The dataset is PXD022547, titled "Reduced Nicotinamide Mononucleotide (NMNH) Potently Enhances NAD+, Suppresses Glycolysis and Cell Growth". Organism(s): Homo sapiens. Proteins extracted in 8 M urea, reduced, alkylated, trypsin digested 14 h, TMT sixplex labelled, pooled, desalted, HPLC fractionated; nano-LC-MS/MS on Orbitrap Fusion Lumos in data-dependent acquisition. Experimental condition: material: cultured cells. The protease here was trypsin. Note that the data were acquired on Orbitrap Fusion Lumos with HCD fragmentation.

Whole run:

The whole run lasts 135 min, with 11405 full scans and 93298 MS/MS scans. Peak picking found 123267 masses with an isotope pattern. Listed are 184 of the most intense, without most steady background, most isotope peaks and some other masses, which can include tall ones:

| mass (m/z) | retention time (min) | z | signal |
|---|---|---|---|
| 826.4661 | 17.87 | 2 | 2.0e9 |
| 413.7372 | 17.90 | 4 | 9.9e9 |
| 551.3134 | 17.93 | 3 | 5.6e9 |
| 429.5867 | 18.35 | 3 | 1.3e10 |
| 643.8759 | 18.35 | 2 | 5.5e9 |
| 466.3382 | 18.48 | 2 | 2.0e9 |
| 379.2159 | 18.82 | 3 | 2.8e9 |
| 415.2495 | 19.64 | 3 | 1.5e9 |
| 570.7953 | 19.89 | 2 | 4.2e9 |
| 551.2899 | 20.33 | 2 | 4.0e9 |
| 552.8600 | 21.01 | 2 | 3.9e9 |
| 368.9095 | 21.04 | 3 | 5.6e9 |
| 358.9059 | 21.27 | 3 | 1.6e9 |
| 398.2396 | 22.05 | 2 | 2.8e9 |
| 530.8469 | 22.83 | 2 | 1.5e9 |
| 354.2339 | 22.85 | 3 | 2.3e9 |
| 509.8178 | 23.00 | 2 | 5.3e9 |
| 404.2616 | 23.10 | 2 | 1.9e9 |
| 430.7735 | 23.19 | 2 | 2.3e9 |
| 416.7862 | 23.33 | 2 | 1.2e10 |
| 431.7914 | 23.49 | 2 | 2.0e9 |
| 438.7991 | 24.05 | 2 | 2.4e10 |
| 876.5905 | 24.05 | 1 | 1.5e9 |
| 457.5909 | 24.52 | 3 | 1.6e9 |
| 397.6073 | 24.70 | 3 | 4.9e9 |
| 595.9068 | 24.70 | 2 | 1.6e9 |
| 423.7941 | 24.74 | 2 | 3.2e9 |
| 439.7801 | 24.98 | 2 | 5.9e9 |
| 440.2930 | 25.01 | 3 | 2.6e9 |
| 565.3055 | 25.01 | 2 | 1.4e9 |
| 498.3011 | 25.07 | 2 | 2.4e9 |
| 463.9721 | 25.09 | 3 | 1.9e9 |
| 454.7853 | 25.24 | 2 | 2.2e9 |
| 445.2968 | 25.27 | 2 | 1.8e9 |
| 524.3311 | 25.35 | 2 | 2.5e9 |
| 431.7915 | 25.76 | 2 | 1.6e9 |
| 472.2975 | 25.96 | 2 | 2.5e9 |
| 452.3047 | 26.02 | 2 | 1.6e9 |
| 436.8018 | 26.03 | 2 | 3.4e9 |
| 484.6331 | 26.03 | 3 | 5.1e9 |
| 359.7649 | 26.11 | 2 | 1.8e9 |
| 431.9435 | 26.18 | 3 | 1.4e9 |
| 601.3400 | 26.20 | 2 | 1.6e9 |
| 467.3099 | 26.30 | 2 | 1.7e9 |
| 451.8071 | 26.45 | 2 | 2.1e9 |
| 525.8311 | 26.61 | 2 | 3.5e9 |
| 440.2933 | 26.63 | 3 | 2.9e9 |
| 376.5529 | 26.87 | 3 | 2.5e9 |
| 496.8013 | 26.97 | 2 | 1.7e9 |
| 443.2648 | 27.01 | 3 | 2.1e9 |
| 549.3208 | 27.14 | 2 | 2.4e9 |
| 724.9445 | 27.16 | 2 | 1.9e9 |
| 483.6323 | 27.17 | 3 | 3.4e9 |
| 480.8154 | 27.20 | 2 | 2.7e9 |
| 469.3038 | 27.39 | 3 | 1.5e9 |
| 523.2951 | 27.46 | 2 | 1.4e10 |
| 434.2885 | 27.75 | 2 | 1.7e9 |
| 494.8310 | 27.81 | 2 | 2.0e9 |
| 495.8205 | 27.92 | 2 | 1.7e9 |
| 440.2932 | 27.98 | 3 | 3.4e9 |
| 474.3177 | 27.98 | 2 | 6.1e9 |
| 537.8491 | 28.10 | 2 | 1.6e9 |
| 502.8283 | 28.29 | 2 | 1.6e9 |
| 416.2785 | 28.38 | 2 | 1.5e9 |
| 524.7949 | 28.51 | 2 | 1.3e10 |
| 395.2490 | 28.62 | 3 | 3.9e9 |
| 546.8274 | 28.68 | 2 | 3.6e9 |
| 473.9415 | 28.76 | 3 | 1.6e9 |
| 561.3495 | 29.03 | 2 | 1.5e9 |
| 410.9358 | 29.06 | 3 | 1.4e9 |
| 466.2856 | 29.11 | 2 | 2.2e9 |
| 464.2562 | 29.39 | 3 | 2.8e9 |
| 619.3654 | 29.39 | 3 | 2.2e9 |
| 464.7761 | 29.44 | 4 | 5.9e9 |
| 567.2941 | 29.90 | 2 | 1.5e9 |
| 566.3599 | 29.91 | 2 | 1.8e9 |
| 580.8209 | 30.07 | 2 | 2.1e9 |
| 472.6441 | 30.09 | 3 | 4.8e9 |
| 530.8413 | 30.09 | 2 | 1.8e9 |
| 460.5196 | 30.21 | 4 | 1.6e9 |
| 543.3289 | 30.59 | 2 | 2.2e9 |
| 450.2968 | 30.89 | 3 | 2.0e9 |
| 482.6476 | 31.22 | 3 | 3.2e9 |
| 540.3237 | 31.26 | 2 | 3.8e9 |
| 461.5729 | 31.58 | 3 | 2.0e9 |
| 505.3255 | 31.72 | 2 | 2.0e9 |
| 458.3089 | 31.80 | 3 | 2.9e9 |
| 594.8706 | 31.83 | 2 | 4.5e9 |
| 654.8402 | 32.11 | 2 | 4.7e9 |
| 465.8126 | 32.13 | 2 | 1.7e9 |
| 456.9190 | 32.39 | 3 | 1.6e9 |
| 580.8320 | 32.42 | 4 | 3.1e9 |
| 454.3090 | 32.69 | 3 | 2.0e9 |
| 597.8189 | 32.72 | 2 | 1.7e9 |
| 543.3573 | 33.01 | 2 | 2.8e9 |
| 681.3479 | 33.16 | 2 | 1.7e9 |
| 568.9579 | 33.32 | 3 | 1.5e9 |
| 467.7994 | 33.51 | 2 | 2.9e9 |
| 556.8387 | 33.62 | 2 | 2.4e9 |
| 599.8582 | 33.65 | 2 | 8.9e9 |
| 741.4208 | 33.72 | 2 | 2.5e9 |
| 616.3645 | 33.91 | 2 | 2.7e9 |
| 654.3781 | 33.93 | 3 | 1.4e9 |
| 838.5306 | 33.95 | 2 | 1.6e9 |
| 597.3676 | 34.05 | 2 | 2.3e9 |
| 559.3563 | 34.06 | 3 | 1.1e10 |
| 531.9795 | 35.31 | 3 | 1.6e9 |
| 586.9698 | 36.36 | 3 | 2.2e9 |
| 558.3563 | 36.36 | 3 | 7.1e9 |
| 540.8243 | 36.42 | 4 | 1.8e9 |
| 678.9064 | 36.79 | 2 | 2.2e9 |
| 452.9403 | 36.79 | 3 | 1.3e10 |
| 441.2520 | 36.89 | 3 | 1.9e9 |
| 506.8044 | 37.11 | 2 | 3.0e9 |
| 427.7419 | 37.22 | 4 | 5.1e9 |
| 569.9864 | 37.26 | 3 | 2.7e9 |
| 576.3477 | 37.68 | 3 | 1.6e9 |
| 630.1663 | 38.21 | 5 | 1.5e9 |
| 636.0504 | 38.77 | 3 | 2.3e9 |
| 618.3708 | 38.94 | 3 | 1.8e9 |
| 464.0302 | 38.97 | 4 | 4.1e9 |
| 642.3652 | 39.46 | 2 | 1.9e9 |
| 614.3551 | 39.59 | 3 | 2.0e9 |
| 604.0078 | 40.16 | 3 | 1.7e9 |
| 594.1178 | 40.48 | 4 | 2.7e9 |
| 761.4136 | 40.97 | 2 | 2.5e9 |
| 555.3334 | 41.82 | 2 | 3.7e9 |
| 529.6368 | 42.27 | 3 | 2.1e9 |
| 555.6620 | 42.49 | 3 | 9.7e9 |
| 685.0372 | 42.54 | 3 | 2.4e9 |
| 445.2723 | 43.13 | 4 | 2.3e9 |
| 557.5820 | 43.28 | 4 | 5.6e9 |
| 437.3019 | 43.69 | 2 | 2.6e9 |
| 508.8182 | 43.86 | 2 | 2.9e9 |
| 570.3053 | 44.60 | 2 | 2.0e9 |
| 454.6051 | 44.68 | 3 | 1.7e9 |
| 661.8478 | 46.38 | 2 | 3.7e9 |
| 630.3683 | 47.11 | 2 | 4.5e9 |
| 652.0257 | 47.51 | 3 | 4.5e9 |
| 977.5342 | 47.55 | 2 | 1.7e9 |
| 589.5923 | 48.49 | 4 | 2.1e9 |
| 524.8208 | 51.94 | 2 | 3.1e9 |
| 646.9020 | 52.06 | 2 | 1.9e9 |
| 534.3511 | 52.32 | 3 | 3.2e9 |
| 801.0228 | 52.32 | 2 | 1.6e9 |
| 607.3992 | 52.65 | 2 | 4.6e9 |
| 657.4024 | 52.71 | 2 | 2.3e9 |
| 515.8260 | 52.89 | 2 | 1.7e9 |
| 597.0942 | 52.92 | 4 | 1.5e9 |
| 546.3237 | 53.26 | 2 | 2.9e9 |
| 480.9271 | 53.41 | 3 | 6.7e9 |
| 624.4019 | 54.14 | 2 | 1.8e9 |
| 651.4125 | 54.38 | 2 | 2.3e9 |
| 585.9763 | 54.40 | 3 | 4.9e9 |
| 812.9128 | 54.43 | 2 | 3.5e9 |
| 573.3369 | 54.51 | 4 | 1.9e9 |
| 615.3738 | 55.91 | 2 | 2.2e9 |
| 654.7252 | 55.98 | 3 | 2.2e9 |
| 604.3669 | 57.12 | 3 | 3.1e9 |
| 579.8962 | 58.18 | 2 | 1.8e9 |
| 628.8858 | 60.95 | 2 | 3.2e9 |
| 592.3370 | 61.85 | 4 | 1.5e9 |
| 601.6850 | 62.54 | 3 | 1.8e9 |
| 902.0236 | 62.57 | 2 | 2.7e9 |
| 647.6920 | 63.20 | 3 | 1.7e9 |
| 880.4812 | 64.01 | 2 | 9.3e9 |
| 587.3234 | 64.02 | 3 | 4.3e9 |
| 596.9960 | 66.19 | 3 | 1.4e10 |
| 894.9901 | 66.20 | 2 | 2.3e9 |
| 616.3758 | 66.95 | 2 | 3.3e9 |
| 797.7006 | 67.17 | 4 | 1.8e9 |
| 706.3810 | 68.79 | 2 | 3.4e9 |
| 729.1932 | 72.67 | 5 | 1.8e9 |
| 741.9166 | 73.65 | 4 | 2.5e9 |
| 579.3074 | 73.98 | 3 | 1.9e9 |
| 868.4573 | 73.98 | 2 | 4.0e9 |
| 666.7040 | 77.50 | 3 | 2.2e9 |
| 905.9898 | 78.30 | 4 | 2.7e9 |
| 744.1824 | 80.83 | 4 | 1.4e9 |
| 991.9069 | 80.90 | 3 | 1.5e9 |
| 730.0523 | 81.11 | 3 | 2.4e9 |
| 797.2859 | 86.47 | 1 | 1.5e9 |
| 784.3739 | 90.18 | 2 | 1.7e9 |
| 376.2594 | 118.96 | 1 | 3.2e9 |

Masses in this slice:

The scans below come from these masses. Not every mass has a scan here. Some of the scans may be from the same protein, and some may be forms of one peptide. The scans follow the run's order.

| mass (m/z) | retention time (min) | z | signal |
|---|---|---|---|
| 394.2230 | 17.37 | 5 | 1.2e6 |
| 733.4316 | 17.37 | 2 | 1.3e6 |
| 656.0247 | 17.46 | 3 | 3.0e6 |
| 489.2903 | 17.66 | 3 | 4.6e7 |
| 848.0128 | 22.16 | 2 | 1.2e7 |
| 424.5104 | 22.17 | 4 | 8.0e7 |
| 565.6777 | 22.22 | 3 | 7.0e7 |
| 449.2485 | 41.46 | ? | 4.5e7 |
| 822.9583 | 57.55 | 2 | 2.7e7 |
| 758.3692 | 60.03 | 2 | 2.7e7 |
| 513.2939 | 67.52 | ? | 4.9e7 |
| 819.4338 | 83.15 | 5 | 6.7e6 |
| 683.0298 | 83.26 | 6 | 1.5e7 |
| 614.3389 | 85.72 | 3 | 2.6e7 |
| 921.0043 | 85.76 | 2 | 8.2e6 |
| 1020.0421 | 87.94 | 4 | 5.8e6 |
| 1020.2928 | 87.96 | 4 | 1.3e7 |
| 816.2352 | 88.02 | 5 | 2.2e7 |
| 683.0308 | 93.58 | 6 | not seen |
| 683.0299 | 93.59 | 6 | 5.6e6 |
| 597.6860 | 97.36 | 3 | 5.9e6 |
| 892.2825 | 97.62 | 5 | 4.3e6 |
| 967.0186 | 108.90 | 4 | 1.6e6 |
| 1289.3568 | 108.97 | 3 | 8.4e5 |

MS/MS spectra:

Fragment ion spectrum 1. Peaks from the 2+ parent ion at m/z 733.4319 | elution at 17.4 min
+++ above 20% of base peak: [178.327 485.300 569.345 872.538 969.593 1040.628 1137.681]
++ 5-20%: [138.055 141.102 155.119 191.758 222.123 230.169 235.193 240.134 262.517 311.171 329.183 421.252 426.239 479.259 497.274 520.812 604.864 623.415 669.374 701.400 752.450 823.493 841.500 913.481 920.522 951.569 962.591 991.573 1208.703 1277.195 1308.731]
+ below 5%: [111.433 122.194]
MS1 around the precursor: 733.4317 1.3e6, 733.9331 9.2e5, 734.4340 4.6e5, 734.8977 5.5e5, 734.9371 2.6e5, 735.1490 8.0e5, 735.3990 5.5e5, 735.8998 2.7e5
Fragment annotation: y8 at 969.593, y8^2 at 485.300, y9 +A at 1040.628, y9^2 at 520.812, y10 +P at 1137.681, y10^2 at 569.345, b4 at 329.183, b5 +P at 426.239, b6 +A at 497.274, b4-18 at 311.171, b6-18 at 479.259
Leading candidate: TGAVPALIRQNGIR - 30%
Source protein: Testis-expressed protein 26 (TEX26, Q8N6G2), if the peptide is right

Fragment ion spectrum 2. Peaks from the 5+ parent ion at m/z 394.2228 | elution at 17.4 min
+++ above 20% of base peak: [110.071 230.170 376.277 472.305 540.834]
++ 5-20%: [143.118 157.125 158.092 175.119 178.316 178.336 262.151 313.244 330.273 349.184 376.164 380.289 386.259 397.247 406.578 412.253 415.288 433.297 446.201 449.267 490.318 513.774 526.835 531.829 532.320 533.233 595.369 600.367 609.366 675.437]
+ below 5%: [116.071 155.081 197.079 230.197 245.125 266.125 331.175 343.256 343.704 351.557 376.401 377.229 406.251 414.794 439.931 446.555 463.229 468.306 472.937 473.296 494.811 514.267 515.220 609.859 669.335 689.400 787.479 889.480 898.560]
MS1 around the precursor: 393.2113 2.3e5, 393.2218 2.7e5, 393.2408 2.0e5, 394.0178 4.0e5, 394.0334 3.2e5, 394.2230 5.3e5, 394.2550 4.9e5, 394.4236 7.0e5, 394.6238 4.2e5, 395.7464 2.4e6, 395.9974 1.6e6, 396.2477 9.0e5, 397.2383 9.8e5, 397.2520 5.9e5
Fragment annotation: y1 +R at 175.119, y2 +S at 262.151, y3 +S at 349.184, y4 +N at 463.229, b1 +[+229.1629]-I at 343.256, b3^2 +QK[+229.1629] at 414.794, b4^2 +D at 472.305, b5^2 +H at 540.834, b6^2 +H at 609.366, b6^3 at 406.578, b7^3 +Q at 449.267, b8^3 +A at 472.937, y1-17 at 158.092, y2-17 at 245.125, y3-18 at 331.175, y4-17 at 446.201, y5-17 at 533.233, b5-18^2 at 531.829, b5-17^2 at 532.320, b6-18^2 at 600.367, int HQ at 266.125, int K[+229.1629]D at 473.296, immonium H at 110.071, whole tag at 230.170
Leading candidate: [+229.1629]-IQK[+229.1629]DHHQASNSSR as its M+1 isotope - 90%
Source protein: Dickkopf-related protein 1 (DKK1, O94907)

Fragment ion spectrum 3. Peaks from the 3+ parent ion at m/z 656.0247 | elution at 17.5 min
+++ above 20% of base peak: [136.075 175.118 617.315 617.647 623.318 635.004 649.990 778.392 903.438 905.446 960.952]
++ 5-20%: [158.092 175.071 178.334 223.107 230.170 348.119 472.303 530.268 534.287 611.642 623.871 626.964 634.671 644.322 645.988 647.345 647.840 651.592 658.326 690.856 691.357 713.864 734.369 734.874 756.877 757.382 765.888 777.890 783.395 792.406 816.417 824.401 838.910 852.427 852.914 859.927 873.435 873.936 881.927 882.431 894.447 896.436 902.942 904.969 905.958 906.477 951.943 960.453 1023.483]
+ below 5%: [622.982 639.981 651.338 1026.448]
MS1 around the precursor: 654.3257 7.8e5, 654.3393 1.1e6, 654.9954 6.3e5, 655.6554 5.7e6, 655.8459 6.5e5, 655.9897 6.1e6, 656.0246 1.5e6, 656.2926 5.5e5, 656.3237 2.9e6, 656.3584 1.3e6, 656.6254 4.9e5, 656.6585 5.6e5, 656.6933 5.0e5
Fragment annotation: y1 +R at 175.118, y9 at 1023.483, b4^2 at 472.303, y1-17 at 158.092, y4-18^2 at 223.107, whole tag at 230.170
Leading candidate: [+229.1629]-IQK[+229.1629]DHHQASNSSR - 60%
Source protein: Dickkopf-related protein 1 (DKK1, O94907), if the peptide is right

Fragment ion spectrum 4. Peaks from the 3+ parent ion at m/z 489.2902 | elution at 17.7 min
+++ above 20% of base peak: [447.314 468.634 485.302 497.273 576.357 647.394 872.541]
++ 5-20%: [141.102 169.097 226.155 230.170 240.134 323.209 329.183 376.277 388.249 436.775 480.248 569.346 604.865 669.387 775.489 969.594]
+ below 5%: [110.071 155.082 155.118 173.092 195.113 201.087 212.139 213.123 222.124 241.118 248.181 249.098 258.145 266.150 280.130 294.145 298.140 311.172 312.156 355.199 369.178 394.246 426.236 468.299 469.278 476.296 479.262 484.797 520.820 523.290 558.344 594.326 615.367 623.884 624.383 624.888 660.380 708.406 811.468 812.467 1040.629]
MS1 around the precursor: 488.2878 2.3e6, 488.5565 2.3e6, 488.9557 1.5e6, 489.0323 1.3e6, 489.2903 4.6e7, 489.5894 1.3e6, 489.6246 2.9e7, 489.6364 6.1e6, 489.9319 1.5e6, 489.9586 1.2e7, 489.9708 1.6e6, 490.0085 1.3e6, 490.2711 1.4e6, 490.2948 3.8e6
Fragment annotation: no assignments
Leading candidate: not identified

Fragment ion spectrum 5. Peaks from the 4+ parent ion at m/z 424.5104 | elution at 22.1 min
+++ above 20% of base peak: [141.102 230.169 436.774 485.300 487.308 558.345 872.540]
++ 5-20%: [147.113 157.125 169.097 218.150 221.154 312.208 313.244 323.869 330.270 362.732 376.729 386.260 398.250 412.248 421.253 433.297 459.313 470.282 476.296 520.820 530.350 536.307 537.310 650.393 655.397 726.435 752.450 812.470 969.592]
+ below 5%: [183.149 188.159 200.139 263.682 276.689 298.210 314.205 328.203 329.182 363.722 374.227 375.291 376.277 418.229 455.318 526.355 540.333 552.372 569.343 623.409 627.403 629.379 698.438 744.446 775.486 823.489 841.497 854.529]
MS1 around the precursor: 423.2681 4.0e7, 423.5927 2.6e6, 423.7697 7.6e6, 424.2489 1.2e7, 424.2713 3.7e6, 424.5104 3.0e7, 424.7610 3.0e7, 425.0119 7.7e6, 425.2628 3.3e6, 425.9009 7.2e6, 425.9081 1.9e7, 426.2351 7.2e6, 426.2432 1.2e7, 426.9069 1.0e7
Fragment annotation: y8 at 969.592, y8^2 at 485.300, y8^3 at 323.869, y9^2 +A at 520.820, y10^2 +P at 569.343, b4 at 558.345, b5 +P at 655.397, b6 +A at 726.435, b4-18 at 540.333, b13-17^2 at 752.450, a4 at 530.350, a5 at 627.403, a6 at 698.438, int ALI at 298.210, int IRQ at 398.250, whole tag at 230.169
Leading candidate: [+229.1629]-TGAVPALIRQNGIR - 60%
Source protein: Testis-expressed protein 26 (TEX26, Q8N6G2), if the peptide is right

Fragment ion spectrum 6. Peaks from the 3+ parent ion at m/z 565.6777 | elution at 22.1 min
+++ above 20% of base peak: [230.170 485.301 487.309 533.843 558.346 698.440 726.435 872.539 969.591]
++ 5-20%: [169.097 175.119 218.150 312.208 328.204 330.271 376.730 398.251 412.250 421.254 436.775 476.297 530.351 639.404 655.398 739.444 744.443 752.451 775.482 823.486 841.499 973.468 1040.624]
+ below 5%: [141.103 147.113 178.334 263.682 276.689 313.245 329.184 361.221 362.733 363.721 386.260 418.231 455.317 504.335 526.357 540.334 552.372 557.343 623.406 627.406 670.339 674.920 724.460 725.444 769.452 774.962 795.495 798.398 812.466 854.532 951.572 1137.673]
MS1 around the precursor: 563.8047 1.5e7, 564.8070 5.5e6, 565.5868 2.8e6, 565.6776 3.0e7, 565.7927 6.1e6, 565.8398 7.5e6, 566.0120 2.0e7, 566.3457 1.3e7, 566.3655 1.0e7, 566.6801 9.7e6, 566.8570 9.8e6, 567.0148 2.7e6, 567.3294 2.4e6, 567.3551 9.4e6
Fragment annotation: y1 +R at 175.119, y8 at 969.591, y8^2 at 485.301, y9 +A at 1040.624, b4 at 558.346, b5 +P at 655.398, b6 +A at 726.435, b4-18 at 540.334, b13-17^2 at 752.451, a4 at 530.351, a5 at 627.406, a6 at 698.440, int PA-28 at 141.103, int PA at 169.097, int IRQ at 398.251, whole tag at 230.170
Leading candidate: [+229.1629]-TGAVPALIRQNGIR - 85%
Source protein: Testis-expressed protein 26 (TEX26, Q8N6G2)

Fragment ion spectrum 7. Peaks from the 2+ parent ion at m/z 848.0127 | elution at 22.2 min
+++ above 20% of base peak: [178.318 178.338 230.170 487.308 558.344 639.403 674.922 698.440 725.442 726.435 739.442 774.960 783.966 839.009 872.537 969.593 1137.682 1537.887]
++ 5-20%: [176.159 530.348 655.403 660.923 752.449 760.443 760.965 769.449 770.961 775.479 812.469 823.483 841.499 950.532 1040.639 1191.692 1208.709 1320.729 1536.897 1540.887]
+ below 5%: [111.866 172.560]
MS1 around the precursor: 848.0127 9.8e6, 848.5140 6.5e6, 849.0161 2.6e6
Same neutral mass as scan 6, at another charge and at about the same time. Shared peaks include scan 6's b4, b5, b6, y8 and y9.
Fragment annotation: y8 at 969.593, y9 +A at 1040.639, y10 +P at 1137.682, b4 at 558.344, b5 +P at 655.403, b6 +A at 726.435, b13^2 at 760.965, b13-17^2 at 752.449, a4 at 530.348, a6 at 698.440, prec-18^2 at 839.009, whole tag at 230.170
Leading candidate: [+229.1629]-TGAVPALIRQNGIR - 70%; alternatively [+229.1629]-TGVAPALIRQNGIR - 20%
Source protein: Testis-expressed protein 26 (TEX26, Q8N6G2), if the peptide is right

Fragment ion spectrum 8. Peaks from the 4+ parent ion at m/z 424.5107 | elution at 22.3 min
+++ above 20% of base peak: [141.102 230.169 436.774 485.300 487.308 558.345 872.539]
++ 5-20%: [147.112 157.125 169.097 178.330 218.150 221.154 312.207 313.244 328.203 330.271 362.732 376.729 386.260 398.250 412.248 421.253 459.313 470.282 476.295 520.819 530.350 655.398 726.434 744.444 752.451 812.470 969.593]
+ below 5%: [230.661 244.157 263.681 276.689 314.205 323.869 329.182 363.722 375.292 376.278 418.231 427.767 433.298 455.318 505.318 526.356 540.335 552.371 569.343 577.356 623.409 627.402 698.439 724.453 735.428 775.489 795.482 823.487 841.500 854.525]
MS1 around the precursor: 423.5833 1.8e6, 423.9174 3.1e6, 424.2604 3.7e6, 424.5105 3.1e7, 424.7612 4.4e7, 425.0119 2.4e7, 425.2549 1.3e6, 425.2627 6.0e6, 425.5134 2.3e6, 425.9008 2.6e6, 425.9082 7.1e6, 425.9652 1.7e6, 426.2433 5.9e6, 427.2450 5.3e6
The same neutral mass as scan 6, in a different charge state and at about the same time. The peaks in common include scan 6's b4, b5, b6, y8 and y8^2.
Fragment annotation: y8 at 969.593, y8^2 at 485.300, y8^3 at 323.869, y9^2 +A at 520.819, y10^2 +P at 569.343, b4 at 558.345, b5 +P at 655.398, b6 +A at 726.434, b4-18 at 540.335, b13-17^2 at 752.451, a4 at 530.350, a5 at 627.402, a6 at 698.439, int IRQ at 398.250, whole tag at 230.169
Leading candidate: [+229.1629]-TGAVPALIRQNGIR - 55%
Source protein: Testis-expressed protein 26 (TEX26, Q8N6G2), if the peptide is right

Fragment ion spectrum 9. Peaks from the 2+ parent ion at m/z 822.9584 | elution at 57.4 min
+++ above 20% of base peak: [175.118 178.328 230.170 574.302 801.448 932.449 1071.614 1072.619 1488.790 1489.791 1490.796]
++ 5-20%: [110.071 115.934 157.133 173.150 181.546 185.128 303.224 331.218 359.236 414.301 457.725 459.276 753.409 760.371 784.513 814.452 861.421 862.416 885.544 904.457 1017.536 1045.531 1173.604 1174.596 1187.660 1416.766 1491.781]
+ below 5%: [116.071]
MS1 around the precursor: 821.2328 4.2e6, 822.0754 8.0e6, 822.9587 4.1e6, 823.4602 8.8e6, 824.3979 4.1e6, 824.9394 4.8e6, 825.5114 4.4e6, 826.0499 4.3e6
Fragment annotation: y1 +R at 175.118, y3 +AI at 359.236, y7 at 784.513, y8 +T at 885.544, y10 +GE at 1071.614, b1 +[+229.1629]-T at 331.218, b2 +Q at 459.276, b3 +D at 574.302, b5 +GE at 760.371, b6 +T at 861.421, b7 +A at 932.449, b8 +L at 1045.531, b9 +Q at 1173.604, a1 at 303.224, a7 at 904.457, a8 at 1017.536, prec-17^2 at 814.452, whole tag at 230.170
Leading candidate: [+229.1629]-TQDGETALQLAIR - 99%
Source protein: Rabankyrin-5 (ANKFY1, Q9P2R3)

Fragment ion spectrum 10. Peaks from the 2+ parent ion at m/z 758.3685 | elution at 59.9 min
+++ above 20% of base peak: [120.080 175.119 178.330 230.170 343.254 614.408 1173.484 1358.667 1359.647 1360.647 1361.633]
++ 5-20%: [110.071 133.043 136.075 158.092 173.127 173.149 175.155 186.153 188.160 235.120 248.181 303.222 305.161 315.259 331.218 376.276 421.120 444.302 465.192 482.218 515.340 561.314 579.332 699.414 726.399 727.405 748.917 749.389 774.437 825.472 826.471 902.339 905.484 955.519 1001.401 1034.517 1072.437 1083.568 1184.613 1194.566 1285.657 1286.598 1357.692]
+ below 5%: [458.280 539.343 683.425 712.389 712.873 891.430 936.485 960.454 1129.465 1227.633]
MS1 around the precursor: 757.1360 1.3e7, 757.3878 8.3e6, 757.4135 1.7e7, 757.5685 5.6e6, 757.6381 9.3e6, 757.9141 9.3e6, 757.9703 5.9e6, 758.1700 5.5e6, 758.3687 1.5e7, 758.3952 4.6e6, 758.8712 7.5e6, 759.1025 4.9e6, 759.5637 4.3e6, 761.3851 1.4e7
Fragment annotation: y1 +R at 175.119, y3 +C[+57.0215]F at 482.218, y6 +C[+57.0215]ME at 902.339, y7 +V at 1001.401, y8 +A at 1072.437, y9 +T at 1173.484, b1 +[+229.1629]-L at 343.254, b2 +T at 444.302, b3 +A at 515.340, b4 +V at 614.408, b5 +C[+57.0215] at 774.437, b6 +M at 905.484, b7 +E at 1034.517, y1-17 at 158.092, y2-17 at 305.161, y3-17 at 465.192, a1 at 315.259, int C[+57.0215]ME at 421.120, immonium F at 120.080, immonium C(cam) at 133.043, whole tag at 230.170
Leading candidate: [+229.1629]-LTAVC[+57.0215]MEC[+57.0215]FR - 99%
Source protein: Thymidine kinase, cytosolic (TK1, P04183)

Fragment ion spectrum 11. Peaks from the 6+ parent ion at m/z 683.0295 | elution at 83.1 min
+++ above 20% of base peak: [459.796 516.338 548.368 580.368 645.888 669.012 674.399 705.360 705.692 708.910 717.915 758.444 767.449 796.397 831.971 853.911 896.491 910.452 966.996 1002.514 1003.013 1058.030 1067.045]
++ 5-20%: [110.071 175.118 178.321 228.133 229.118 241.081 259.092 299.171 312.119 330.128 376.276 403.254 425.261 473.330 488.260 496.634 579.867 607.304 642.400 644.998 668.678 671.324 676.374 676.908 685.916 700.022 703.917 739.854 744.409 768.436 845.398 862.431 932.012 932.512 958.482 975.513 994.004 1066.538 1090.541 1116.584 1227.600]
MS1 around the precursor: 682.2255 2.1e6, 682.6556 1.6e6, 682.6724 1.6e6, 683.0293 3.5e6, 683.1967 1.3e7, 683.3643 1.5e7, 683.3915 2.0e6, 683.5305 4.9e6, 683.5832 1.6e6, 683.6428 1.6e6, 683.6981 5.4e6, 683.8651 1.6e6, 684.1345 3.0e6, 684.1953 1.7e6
Fragment annotation: y1 +R at 175.118, y3 +HL at 425.261, y7 at 862.431, y8 +L at 975.513, y8^2 at 488.260, y9 +D at 1090.541, y10 +H at 1227.600, y11^2 +N at 671.324, y12^2 +H at 739.854, y13^2 +L at 796.397, y14^2 +D at 853.911, y15^2 +I at 910.452, y15^3 at 607.304, y16^2 +L at 966.996, y16^3 at 644.998, y17^2 +A at 1002.514, y17^3 at 668.678, y18^2 +Q at 1066.538, b3^2 +[+229.1629]-K[+229.1629]M[+15.9949]A at 403.254, b4^2 +L at 459.796, b5^2 +I at 516.338, b6^2 +Q at 580.368, b7^2 +M at 645.888, b8^2 +G at 674.399, b9^2 +S at 717.915, b10^2 +V at 767.449, b11^2 +E at 831.971, b12^2 +E at 896.491, b13^2 +A at 932.012, y7-17 at 845.398, y8-17 at 958.482, y17-17^2 at 994.004, y18-17^2 at 1058.030, b9-18^2 at 708.910, b10-18^2 at 758.444, int VQ at 228.133, int VE at 229.118, int EE-18 at 241.081, int EE at 259.092, int AVQ at 299.171, int EEA-18 at 312.119, int EEA at 330.128, immonium H at 110.071, y17^3+i at 669.012, b13^2+i at 932.512, y17^2+i at 1003.013, y18^2+i at 1067.045
Leading candidate: [+229.1629]-K[+229.1629]M[+15.9949]ALIQMGSVEEAVQALIDLHNHDLGENHHLR - 99%
Source protein: Polypyrimidine tract-binding protein 1 (PTBP1, P26599)

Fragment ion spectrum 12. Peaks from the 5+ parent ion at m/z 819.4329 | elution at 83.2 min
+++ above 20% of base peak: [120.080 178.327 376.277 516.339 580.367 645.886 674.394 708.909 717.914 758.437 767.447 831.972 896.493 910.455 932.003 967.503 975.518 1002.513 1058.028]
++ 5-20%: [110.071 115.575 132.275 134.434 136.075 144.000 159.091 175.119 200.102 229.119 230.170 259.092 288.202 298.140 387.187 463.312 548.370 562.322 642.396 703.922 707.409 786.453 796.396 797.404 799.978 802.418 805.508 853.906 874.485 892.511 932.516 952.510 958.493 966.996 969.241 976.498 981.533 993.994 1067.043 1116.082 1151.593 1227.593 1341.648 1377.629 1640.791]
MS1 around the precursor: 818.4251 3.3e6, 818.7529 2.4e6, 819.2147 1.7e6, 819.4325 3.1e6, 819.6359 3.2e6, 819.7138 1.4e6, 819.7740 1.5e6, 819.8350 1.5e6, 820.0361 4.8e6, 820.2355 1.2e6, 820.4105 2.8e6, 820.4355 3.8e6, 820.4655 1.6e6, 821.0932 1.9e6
The same neutral mass as scan 11, in a different charge state and at about the same time. The peaks in common include that scan's y1, y8, y10, y13^2, y14^2, y15^2, y16^2 and y17^2.
Fragment annotation: y1 +R at 175.119, y2 +L at 288.202, y4 +HH at 562.322, y8 at 975.518, y10 +HD at 1227.593, y11 +N at 1341.648, y13^2 +LH at 796.396, y14^2 +D at 853.906, y15^2 +I at 910.455, y16^2 +L at 966.996, y17^2 +A at 1002.513, y19^2 +VQ at 1116.082, y20^2 +A at 1151.593, b3 +[+229.1629]-K[+229.1629]M[+15.9949]A at 805.508, b5^2 +LI at 516.339, b6^2 +Q at 580.367, b7^2 +M at 645.886, b8^2 +G at 674.394, b9^2 +S at 717.914, b10^2 +V at 767.447, b11^2 +E at 831.972, b12^2 +E at 896.493, b13^2 +A at 932.003, b14^2 +V at 981.533, y8-17 at 958.493, y17-17^2 at 993.994, y18-17^2 at 1058.028, b9-18^2 at 708.909, b10-18^2 at 758.437, int QA at 200.102, int VE at 229.119, int EE at 259.092, immonium H at 110.071, whole tag at 230.170, y16^2+i at 967.503
Leading candidate: [+229.1629]-K[+229.1629]M[+15.9949]ALIQMGSVEEAVQALIDLHNHDLGENHHLR - 99%
Source protein: Polypyrimidine tract-binding protein 1 (PTBP1, P26599)

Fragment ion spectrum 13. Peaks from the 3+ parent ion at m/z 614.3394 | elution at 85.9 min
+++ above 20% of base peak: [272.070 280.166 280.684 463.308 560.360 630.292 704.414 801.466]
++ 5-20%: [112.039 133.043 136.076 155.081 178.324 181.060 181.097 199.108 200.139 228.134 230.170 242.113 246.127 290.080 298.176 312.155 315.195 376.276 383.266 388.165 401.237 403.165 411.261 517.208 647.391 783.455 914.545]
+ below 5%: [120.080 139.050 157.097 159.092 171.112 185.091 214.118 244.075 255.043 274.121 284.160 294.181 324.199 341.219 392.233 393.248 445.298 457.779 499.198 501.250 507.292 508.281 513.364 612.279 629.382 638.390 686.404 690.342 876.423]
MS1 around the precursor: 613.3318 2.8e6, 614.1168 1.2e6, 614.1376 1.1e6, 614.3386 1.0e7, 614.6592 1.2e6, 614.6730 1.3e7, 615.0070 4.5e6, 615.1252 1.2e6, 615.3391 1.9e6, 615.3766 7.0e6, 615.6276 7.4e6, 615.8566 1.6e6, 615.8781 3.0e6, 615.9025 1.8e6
Fragment annotation: y1 +K[+229.1629] at 376.276, y2 +S at 463.308, y3 +P at 560.360, y3^2 at 280.684, y4 +S at 647.391, y4^2 at 324.199, y5 +G at 704.414, y6 +P at 801.466, y6^2 at 401.237, y7 +L at 914.545, y7^2 at 457.779, b2 +[+42.0106]-SC[+57.0215] at 290.080, b3 +I at 403.165, b4 +N at 517.208, b5 +L at 630.292, y2-18 at 445.298, y4-18 at 629.382, y4-18^2 at 315.195, y5-18 at 686.404, y6-18 at 783.455, y6-18^2 at 392.233, b2-18 at 272.070, b4-18 at 499.198, b5-18 at 612.279, int PG at 155.081, int SP-28 at 157.097, int PT-28 at 171.112, int PT-18 at 181.097, int SP at 185.091, int PT at 199.108, int IN-28 at 200.139, int IN at 228.134, int PGS at 242.113, int C[+57.0215]I-28 at 246.127, int C[+57.0215]I at 274.121, int PTV-18 at 280.166, int PTV at 298.176, int INL at 341.219, int C[+57.0215]IN at 388.165, int LPTV at 411.261, int C[+57.0215]INL at 501.250, immonium C(cam) at 133.043, whole tag at 230.170
Leading candidate: [+42.0106]-SC[+57.0215]INLPTVLPGSPSK[+229.1629] - 99%
Source protein: Thymidine kinase, cytosolic (TK1, P04183)

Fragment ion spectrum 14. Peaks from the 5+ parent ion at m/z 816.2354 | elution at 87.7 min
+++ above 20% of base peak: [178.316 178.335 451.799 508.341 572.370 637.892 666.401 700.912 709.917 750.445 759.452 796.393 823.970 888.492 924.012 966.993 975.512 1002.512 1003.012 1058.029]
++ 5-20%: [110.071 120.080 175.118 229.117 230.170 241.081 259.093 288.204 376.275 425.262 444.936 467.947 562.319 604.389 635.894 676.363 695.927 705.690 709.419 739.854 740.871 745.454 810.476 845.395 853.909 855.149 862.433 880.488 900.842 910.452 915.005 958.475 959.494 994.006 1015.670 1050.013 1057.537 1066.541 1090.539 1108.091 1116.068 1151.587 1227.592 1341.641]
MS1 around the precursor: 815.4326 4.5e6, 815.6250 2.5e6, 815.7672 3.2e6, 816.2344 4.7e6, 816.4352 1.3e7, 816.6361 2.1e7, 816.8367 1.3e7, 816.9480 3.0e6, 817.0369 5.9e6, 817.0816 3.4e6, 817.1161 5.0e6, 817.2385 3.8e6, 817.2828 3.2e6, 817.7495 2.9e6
Compared with scan 12, this peptide measures about 15.99 Da lighter. Shared peaks include that scan's y11, y13^2, y14^2, y15^2, y16^2, y17^2, y19^2 and y20^2. Shifted by that mass, divided by the ion's charge: scan 12's b5^2 to 508.341, b6^2 to 572.370, b7^2 to 637.892, b8^2 to 666.401, b9^2 to 709.917.
Fragment annotation: y1 +R at 175.118, y2 +L at 288.204, y3 +H at 425.262, y4 +H at 562.319, y5 +N at 676.363, y7 +GE at 862.433, y8 +L at 975.512, y9 +D at 1090.539, y10 +H at 1227.592, y11 +N at 1341.641, y12^2 +H at 739.854, y13^2 +L at 796.393, y14^2 +D at 853.909, y15^2 +I at 910.452, y16^2 +L at 966.993, y17^2 +A at 1002.512, y18^2 +Q at 1066.541, y19^2 +V at 1116.068, y20^2 +A at 1151.587, b4^2 at 451.799, b5 +I at 1015.670, b5^2 at 508.341, b6^2 +Q at 572.370, b7^2 +M at 637.892, b8^2 +G at 666.401, b9^2 +S at 709.917, b10^2 +V at 759.452, b11^2 +E at 823.970, b12^2 +E at 888.492, b13^2 +A at 924.012, y7-17 at 845.395, y17-17^2 at 994.006, y18-18^2 at 1057.537, y18-17^2 at 1058.029, b9-18^2 at 700.912, b10-18^2 at 750.445, b13-18^2 at 915.005, int VE at 229.117, int EE-18 at 241.081, int EE at 259.093, immonium H at 110.071, whole tag at 230.170, y17^2+i at 1003.012
Leading candidate: [+229.1629]-K[+229.1629]MALIQMGSVEEAVQALIDLHNHDLGENHHLR - 99%
Source protein: Polypyrimidine tract-binding protein 1 (PTBP1, P26599)

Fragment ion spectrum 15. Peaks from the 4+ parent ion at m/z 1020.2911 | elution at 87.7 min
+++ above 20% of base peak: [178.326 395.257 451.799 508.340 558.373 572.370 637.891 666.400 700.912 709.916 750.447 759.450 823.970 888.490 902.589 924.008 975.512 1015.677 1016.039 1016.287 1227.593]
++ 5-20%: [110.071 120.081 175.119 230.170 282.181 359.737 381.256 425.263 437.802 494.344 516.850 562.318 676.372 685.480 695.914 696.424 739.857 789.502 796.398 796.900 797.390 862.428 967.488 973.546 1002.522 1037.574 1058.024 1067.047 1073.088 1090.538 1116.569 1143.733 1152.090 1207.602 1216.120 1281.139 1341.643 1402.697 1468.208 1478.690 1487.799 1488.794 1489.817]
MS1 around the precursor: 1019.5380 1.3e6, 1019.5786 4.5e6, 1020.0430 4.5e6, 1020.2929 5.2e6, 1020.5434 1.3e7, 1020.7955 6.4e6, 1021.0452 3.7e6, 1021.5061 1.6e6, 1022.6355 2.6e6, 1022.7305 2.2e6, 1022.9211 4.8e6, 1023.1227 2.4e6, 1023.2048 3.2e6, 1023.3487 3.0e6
Fragment annotation: y1 +R at 175.119, y3 +HL at 425.263, y4 +H at 562.318, y7 +GEN at 862.428, y8 +L at 975.512, y9 +D at 1090.538, y10 +H at 1227.593, y11 +N at 1341.643, y12 +H at 1478.690, y12^2 at 739.857, y13^2 +L at 796.398, y17^2 at 1002.522, y21^2 at 1216.120, b2^2 +[+229.1629]-K[+229.1629]M at 359.737, b3 +A at 789.502, b3^2 at 395.257, b4 +L at 902.589, b4^2 at 451.799, b5 +I at 1015.677, b5^2 at 508.340, b6 +Q at 1143.733, b6^2 at 572.370, b7^2 +M at 637.891, b8^2 +G at 666.400, b9^2 +S at 709.916, b10^2 +V at 759.450, b11^2 +E at 823.970, b12^2 +E at 888.490, b13^2 +A at 924.008, b14^2 +V at 973.546, b15^2 +Q at 1037.574, b16^2 +A at 1073.088, y18-17^2 at 1058.024, y21-17^2 at 1207.602, b9-18^2 at 700.912, b10-18^2 at 750.447, immonium H at 110.071, whole tag at 230.170, y13^2+i at 796.900
Leading candidate: [+229.1629]-K[+229.1629]MALIQMGSVEEAVQALIDLHNHDLGENHHLR as its M+1 isotope - 35%; alternatively [+229.1629]-K[+229.1629]MALIQMGSVEEAVQ[+0.9840]ALIDLHNHDLGENHHLR - 10%
Source protein: Polypyrimidine tract-binding protein 1 (PTBP1, P26599), if the peptide is right

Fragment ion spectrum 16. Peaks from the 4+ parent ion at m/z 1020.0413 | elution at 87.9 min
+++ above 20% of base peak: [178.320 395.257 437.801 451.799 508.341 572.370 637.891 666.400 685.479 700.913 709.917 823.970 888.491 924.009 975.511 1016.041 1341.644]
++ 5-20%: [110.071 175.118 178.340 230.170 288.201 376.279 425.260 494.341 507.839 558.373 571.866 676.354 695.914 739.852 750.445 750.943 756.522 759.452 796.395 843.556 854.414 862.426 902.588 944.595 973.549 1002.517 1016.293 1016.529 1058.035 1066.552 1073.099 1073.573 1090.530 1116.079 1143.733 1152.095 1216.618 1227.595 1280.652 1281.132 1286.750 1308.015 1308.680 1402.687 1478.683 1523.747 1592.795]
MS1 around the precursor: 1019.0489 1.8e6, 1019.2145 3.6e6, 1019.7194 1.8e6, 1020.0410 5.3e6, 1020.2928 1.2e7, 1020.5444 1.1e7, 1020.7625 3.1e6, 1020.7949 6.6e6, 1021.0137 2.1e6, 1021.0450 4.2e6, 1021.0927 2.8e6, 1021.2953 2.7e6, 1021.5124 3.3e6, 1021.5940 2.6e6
The same neutral mass as scan 14, in a different charge state and at about the same time. Shared peaks include scan 14's y9, y10, y11, y12^2, y13^2, y17^2, y18^2 and y19^2.
Fragment annotation: y1 +R at 175.118, y2 +L at 288.201, y3 +H at 425.260, y7 at 862.426, y8 +L at 975.511, y9 +D at 1090.530, y10 +H at 1227.595, y11 +N at 1341.644, y12 +H at 1478.683, y12^2 at 739.852, y13^2 +L at 796.395, y17^2 at 1002.517, y18^2 +Q at 1066.552, y19^2 +V at 1116.079, b3^2 +[+229.1629]-K[+229.1629]MA at 395.257, b4 +L at 902.588, b4^2 at 451.799, b5^2 +I at 508.341, b6 +Q at 1143.733, b6^2 at 572.370, b7^2 +M at 637.891, b8^2 +G at 666.400, b9^2 +S at 709.917, b10^2 +V at 759.452, b11^2 +E at 823.970, b12^2 +E at 888.491, b13^2 +A at 924.009, b14^2 +V at 973.549, b16^2 +QA at 1073.099, y18-17^2 at 1058.035, b9-18^2 at 700.913, b10-18^2 at 750.445, b10-17^2 at 750.943, immonium H at 110.071, whole tag at 230.170
Leading candidate: [+229.1629]-K[+229.1629]MALIQMGSVEEAVQALIDLHNHDLGENHHLR - 99%
Source protein: Polypyrimidine tract-binding protein 1 (PTBP1, P26599)

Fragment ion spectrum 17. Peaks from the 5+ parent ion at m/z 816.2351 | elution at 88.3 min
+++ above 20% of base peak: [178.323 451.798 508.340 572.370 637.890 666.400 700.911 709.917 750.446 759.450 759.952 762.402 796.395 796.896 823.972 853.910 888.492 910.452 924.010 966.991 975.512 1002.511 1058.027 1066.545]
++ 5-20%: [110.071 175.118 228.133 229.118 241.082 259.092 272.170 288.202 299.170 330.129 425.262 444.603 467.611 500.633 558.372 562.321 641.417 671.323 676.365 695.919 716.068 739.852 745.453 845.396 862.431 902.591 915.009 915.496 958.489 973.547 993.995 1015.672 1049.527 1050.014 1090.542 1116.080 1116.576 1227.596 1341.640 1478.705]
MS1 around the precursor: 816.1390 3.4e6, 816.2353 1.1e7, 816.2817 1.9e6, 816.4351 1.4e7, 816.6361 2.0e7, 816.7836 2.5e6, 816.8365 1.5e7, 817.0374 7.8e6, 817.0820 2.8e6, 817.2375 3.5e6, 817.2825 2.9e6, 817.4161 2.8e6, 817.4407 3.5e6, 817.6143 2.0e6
The same precursor as scan 14. Shared peaks include scan 14's y12^2, y13^2, y14^2, y15^2, y16^2, y17^2, y18^2 and y19^2.
Fragment annotation: y1 +R at 175.118, y2 +L at 288.202, y3 +H at 425.262, y4 +H at 562.321, y5 +N at 676.365, y7 +GE at 862.431, y8 +L at 975.512, y9 +D at 1090.542, y10 +H at 1227.596, y11 +N at 1341.640, y11^2 at 671.323, y12 +H at 1478.705, y12^2 at 739.852, y13^2 +L at 796.395, y14^2 +D at 853.910, y15^2 +I at 910.452, y16^2 +L at 966.991, y17^2 +A at 1002.511, y18^2 +Q at 1066.545, y19^2 +V at 1116.080, b4 at 902.591, b4^2 at 451.798, b5 +I at 1015.672, b5^2 at 508.340, b6^2 +Q at 572.370, b7^2 +M at 637.890, b8^2 +G at 666.400, b9^2 +S at 709.917, b10^2 +V at 759.450, b11^2 +E at 823.972, b12^2 +E at 888.492, b13^2 +A at 924.010, b14^2 +V at 973.547, y7-17 at 845.396, y8-17 at 958.489, y17-17^2 at 993.995, y18-17^2 at 1058.027, b9-18^2 at 700.911, b10-18^2 at 750.446, b13-18^2 at 915.009, b13-17^2 at 915.496, int VQ at 228.133, int VE at 229.118, int EE-18 at 241.082, int EE at 259.092, int AVQ at 299.170, int EEA at 330.129, immonium H at 110.071, b10^2+i at 759.952, y13^2+i at 796.896, y19^2+i at 1116.576
Leading candidate: [+229.1629]-K[+229.1629]MALIQMGSVEEAVQALIDLHNHDLGENHHLR - 99%
Source protein: Polypyrimidine tract-binding protein 1 (PTBP1, P26599)

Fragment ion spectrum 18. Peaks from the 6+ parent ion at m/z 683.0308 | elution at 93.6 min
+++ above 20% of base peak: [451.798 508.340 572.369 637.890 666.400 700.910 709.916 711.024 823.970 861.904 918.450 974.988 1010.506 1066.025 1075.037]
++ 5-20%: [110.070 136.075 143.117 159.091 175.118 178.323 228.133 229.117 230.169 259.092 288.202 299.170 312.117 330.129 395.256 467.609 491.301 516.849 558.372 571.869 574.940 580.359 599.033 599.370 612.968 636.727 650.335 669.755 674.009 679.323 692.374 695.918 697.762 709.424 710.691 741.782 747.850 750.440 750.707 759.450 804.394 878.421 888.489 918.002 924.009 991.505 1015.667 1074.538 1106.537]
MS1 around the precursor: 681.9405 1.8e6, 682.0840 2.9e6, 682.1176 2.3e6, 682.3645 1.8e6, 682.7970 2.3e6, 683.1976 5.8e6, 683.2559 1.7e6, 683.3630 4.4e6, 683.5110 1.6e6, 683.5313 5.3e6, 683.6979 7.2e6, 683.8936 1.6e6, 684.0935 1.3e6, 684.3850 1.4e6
Fragment annotation: y1 +R at 175.118, y2 +L at 288.202, y7 at 878.421, y8 +L at 991.505, y9 +D at 1106.537, y11^2 +NH at 679.323, y12^2 +H at 747.850, y13^2 +L at 804.394, y14^2 +D at 861.904, y14^3 at 574.940, y15^2 +I at 918.450, y16^2 +L at 974.988, y17^2 +A at 1010.506, y17^3 at 674.009, y18^2 +Q at 1074.538, b3^2 +[+229.1629]-K[+229.1629]MA at 395.256, b4^2 +L at 451.798, b5 +I at 1015.667, b5^2 at 508.340, b6^2 +Q at 572.369, b7^2 +M at 637.890, b8^2 +G at 666.400, b9^2 +S at 709.916, b10^2 +V at 759.450, b11^2 +E at 823.970, b12^2 +E at 888.489, b13^2 +A at 924.009, y18-17^2 at 1066.025, b9-18^2 at 700.910, b10-18^2 at 750.440, int VQ at 228.133, int VE at 229.117, int EE at 259.092, int AVQ at 299.170, int EEA-18 at 312.117, int EEA at 330.129, immonium H at 110.070, whole tag at 230.169, y18^2+i at 1075.037
Leading candidate: [+229.1629]-K[+229.1629]MALIQMGSVEEAVQALIDLHNHDLGENH[+15.9949]HLR - 50%; alternatively [+229.1629]-K[+229.1629]MALIQMGSVEEAVQALIDLHNHDLGENHH[+15.9949]LR - 50%
Source protein: Polypyrimidine tract-binding protein 1 (PTBP1, P26599)

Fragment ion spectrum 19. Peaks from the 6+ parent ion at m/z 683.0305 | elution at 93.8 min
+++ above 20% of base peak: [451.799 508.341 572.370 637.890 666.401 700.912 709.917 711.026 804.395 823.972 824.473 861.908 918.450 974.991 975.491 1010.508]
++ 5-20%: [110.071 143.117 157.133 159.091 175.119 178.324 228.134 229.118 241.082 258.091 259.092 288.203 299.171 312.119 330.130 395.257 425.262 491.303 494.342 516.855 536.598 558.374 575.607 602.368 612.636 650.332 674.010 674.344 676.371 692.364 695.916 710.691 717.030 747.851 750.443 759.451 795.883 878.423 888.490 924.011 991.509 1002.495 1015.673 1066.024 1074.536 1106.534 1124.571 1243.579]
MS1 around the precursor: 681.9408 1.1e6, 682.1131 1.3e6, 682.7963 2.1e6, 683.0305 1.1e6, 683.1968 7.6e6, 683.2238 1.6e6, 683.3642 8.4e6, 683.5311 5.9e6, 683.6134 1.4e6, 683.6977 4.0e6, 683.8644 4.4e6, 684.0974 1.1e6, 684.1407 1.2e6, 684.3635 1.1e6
Relative to scan 14, this peptide measures about 16.00 Da heavier. Shared peaks include scan 14's b9^2, b10^2, b11^2, b12^2, b13^2, y1, y2 and y3. Shifted by that mass, divided by the ion's charge: scan 14's y5 to 692.364, y7 to 878.423, y8 to 991.509, y9 to 1106.534, y12^2 to 747.851.
Fragment annotation: y1 +R at 175.119, y2 +L at 288.203, y3 +H at 425.262, y5 +NH[+15.9949] at 692.364, y7 +GE at 878.423, y8 +L at 991.509, y9 +D at 1106.534, y12^2 +HNH at 747.851, y13^2 +L at 804.395, y13^3 at 536.598, y14^2 +D at 861.908, y15^2 +I at 918.450, y15^3 at 612.636, y16^2 +L at 974.991, y16^3 at 650.332, y17^2 +A at 1010.508, y17^3 at 674.010, y18^2 +Q at 1074.536, b3^2 +[+229.1629]-K[+229.1629]MA at 395.257, b4^2 +L at 451.799, b5 +I at 1015.673, b5^2 at 508.341, b6^2 +Q at 572.370, b7^2 +M at 637.890, b8^2 +G at 666.401, b9^2 +S at 709.917, b10^2 +V at 759.451, b11^2 +E at 823.972, b12^2 +E at 888.490, b13^2 +A at 924.011, y13-17^2 at 795.883, y18-17^2 at 1066.024, b9-18^2 at 700.912, b10-18^2 at 750.443, int VQ at 228.134, int VE at 229.118, int EE-18 at 241.082, int EE at 259.092, int AVQ at 299.171, int EEA-18 at 312.119, int EEA at 330.130, immonium H at 110.071, y17^3+i at 674.344, b11^2+i at 824.473, y16^2+i at 975.491
Leading candidate: [+229.1629]-K[+229.1629]MALIQMGSVEEAVQALIDLHNHDLGENH[+15.9949]HLR - 95%; alternatively [+229.1629]-K[+229.1629]MALIQMGSVEEAVQALIDLHNHDLGENHH[+15.9949]LR - 5%
Source protein: Polypyrimidine tract-binding protein 1 (PTBP1, P26599)

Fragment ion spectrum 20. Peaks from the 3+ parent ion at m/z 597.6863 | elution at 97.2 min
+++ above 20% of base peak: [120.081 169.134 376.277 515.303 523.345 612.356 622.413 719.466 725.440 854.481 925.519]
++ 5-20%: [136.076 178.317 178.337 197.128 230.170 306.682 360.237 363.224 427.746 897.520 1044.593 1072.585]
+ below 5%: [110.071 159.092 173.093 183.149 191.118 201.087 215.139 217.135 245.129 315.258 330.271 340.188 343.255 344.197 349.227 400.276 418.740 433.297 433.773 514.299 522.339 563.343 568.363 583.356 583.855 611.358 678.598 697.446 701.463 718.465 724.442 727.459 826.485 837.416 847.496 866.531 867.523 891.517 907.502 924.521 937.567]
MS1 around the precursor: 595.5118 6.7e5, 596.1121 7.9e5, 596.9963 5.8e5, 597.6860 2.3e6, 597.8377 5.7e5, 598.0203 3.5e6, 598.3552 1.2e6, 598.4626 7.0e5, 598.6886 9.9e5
Fragment annotation: y1 +K[+229.1629] at 376.277, y2 +F at 523.345, y3 +V at 622.413, y4 +P at 719.466, y4^2 at 360.237, y5 +F at 866.531, y5^2 at 433.773, y6 +A at 937.567, b1 +[+229.1629]-L at 343.255, b2 +G at 400.276, b3 +D at 515.303, b4 +P at 612.356, b5 +L at 725.440, b6 +E at 854.481, b7 +A at 925.519, b8 +F at 1072.585, b7-18 at 907.502, a1 at 315.258, a5 at 697.446, a6 at 826.485, a7 at 897.520, a8 at 1044.593, int PV-28 at 169.134, int EA-28 at 173.093, int PV at 197.128, int EA at 201.087, int FP-28 at 217.135, int FP at 245.129, int PLE at 340.188, int FPV at 344.197, immonium F at 120.081, whole tag at 230.170
Leading candidate: [+229.1629]-LGDPLEAFPVFK[+229.1629] - 99%
Source protein: N-alpha-acetyltransferase 40 (NAA40, Q86UY6)

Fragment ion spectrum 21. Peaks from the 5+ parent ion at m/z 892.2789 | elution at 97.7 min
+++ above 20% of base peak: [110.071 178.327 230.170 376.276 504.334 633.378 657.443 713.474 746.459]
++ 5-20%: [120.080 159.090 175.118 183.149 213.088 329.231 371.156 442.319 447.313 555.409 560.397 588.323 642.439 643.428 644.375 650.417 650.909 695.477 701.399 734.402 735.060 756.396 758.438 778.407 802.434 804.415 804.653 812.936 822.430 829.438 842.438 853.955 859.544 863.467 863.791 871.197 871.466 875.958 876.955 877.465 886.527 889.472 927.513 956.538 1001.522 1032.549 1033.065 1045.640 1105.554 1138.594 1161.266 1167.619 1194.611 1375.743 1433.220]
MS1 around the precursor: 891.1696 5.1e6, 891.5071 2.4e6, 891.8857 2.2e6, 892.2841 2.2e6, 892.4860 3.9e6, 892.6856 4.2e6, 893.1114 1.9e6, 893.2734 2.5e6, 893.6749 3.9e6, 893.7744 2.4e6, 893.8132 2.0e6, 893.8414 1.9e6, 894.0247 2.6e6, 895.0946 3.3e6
Fragment annotation: y1 +K[+229.1629] at 376.276, y2 +Q at 504.334, y3 +E at 633.378, y4 +L at 746.459, y5 +I at 859.544, y7 +SV at 1045.640, b4 at 588.323, b5 +L at 701.399, b7 +TS at 889.472, b13^2 at 756.396, b14^2 +L at 812.936, b15^2 +Q at 876.955, b18^2 +TPL at 1032.549, b19^3 +H at 734.402, b24^2 at 1375.743, b25^2 +N[+0.9840] at 1433.220, b26^3 +H at 1001.522, y14-17^2 at 927.513, b7-18 at 871.466, immonium H at 110.071, whole tag at 230.170
Leading candidate: [+229.1629]-EAASLTSLADSVHLQTPLHMAIAYN[+0.9840]HPDVVSVILEQK[+229.1629] - 65%; alternatively [+229.1629]-EAASLTSLADSVHLQ[+0.9840]TPLHMAIAYNHPDVVSVILEQK[+229.1629] - 25%
Source protein: Rabankyrin-5 (ANKFY1, Q9P2R3)

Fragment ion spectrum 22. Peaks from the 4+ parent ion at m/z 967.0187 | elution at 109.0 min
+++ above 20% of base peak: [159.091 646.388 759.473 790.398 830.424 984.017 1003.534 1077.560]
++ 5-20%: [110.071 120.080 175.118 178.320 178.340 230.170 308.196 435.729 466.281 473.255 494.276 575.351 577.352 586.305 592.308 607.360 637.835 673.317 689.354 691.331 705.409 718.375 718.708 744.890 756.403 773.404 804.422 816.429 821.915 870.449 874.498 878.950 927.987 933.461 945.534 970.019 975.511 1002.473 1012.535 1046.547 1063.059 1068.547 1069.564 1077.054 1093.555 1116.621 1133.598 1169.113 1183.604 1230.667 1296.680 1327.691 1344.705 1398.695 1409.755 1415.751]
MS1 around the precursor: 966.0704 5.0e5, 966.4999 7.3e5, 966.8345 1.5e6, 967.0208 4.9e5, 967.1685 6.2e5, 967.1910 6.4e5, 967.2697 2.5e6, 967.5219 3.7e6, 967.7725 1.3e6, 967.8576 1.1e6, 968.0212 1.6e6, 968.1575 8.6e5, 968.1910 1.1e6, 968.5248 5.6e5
Fragment annotation: y1 +R at 175.118, y5 at 575.351, y6 +A at 646.388, y7 +I at 759.473, y8 +D at 874.498, y9 +E at 1003.534, y10 +L at 1116.621, y11 +N at 1230.667, y12 +N at 1344.705, y13 +A at 1415.751, b3 +[+229.1629]-GAD at 473.255, b5 +MS at 691.331, b6 +V at 790.398, b8 +PD at 1002.473, b10^2 +EK[+229.1629] at 744.890, b11^2 +G at 773.404, b12^2 +N at 830.424, b13^2 +P at 878.950, b15^2 +PL at 984.017, b16^2 +W at 1077.054, b17^2 +L at 1133.598, b18^2 +A at 1169.113, y12-17 at 1327.691, y14-17^2 at 756.403, b5-18 at 673.317, b12-17^2 at 821.915, b15-17^2 at 975.511, b16-17^2 at 1068.547, int PPL at 308.196, int PPLW at 494.276, int PPLWL at 607.360, int PDEK[+229.1629]GN at 870.449, immonium W at 159.091, whole tag at 230.170, b16^2+i at 1077.560
Leading candidate: [+229.1629]-GADMSVPDEK[+229.1629]GNPPLWLALANNLEDIASTLVR - 99%
Source protein: Rabankyrin-5 (ANKFY1, Q9P2R3)

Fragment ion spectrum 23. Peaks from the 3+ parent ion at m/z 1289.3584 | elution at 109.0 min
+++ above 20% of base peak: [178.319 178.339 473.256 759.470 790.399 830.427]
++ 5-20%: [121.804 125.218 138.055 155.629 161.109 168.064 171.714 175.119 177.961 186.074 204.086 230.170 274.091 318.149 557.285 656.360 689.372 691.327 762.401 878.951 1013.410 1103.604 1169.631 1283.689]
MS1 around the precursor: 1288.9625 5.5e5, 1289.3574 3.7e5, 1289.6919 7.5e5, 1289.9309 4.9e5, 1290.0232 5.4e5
Fragment annotation: y1 +R at 175.119, y7 at 759.470, y20^2 at 1103.604, b3 +[+229.1629]-GAD at 473.256, b5 +MS at 691.327, b6 +V at 790.399, b12^2 at 830.427, b13^2 +P at 878.951, a6 at 762.401, int MSV at 318.149, whole tag at 230.170
Leading candidate: [+229.1629]-GADMSVPDEK[+229.1629]GNPPLWLALANNLEDIASTLVR as its M+1 isotope - 60%
Source protein: Rabankyrin-5 (ANKFY1, Q9P2R3), if the peptide is right

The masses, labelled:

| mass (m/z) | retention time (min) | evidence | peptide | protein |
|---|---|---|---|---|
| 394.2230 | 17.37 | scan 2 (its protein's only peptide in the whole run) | [+229.1629]-IQK[+229.1629]DHHQASNSSR as its M+1 isotope | DKK1 (rests on one peptide) |
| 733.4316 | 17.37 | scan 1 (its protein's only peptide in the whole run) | TGAVPALIRQNGIR (only a guess) | TEX26, if the peptide is right (rests on one peptide) |
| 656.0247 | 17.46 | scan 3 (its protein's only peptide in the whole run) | [+229.1629]-IQK[+229.1629]DHHQASNSSR (uncertain) | DKK1, if the peptide is right (rests on one peptide) |
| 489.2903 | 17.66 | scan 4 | unassigned | - |
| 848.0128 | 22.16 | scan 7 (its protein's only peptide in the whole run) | [+229.1629]-TGAVPALIRQNGIR (uncertain) | TEX26, if the peptide is right (rests on one peptide) |
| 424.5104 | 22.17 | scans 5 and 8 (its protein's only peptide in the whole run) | [+229.1629]-TGAVPALIRQNGIR (uncertain) | TEX26, if the peptide is right (rests on one peptide) |
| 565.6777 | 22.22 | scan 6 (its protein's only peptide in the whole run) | [+229.1629]-TGAVPALIRQNGIR | TEX26 (rests on one peptide) |
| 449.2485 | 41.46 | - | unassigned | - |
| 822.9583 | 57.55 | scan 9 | [+229.1629]-TQDGETALQLAIR | ANKFY1 |
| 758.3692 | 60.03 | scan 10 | [+229.1629]-LTAVC[+57.0215]MEC[+57.0215]FR | TK1 |
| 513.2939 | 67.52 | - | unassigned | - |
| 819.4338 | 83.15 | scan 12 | [+229.1629]-K[+229.1629]M[+15.9949]ALIQMGSVEEAVQALIDLHNHDLGENHHLR | PTBP1 |
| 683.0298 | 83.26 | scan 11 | [+229.1629]-K[+229.1629]M[+15.9949]ALIQMGSVEEAVQALIDLHNHDLGENHHLR | PTBP1 |
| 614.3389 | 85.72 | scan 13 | [+42.0106]-SC[+57.0215]INLPTVLPGSPSK[+229.1629] | TK1 |
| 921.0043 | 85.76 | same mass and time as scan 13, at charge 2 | [+42.0106]-SC[+57.0215]INLPTVLPGSPSK[+229.1629] | TK1 |
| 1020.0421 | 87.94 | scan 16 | [+229.1629]-K[+229.1629]MALIQMGSVEEAVQALIDLHNHDLGENHHLR | PTBP1 |
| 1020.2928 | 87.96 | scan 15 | [+229.1629]-K[+229.1629]MALIQMGSVEEAVQALIDLHNHDLGENHHLR as its M+1 isotope (only a guess) | PTBP1, if the peptide is right |
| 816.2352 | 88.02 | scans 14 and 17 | [+229.1629]-K[+229.1629]MALIQMGSVEEAVQALIDLHNHDLGENHHLR | PTBP1 |
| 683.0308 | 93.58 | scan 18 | [+229.1629]-K[+229.1629]MALIQMGSVEEAVQALIDLHNHDLGENH[+15.9949]HLR (site uncertain) | PTBP1 |
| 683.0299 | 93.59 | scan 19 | [+229.1629]-K[+229.1629]MALIQMGSVEEAVQALIDLHNHDLGENH[+15.9949]HLR (site uncertain) | PTBP1 |
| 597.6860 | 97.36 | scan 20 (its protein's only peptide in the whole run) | [+229.1629]-LGDPLEAFPVFK[+229.1629] | NAA40 (rests on one peptide) |
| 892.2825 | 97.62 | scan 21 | [+229.1629]-EAASLTSLADSVHLQTPLHMAIAYN[+0.9840]HPDVVSVILEQK[+229.1629] (uncertain) | ANKFY1 |
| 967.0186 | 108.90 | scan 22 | [+229.1629]-GADMSVPDEK[+229.1629]GNPPLWLALANNLEDIASTLVR | ANKFY1 |
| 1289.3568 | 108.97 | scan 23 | [+229.1629]-GADMSVPDEK[+229.1629]GNPPLWLALANNLEDIASTLVR as its M+1 isotope (uncertain) | ANKFY1, if the peptide is right |

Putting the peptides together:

- Scans 9, 21 and 22: 3 peptides of Rabankyrin-5 (ANKFY1, Q9P2R3). These scans cover residues 530-566, 652-664 and 678-709 of its 1169 residues. Scan 23 may belong here too.
- Scans 10 and 13: 2 peptides of Thymidine kinase, cytosolic (TK1, P04183). These scans cover residues 2-16 and 149-158 of its 234 residues.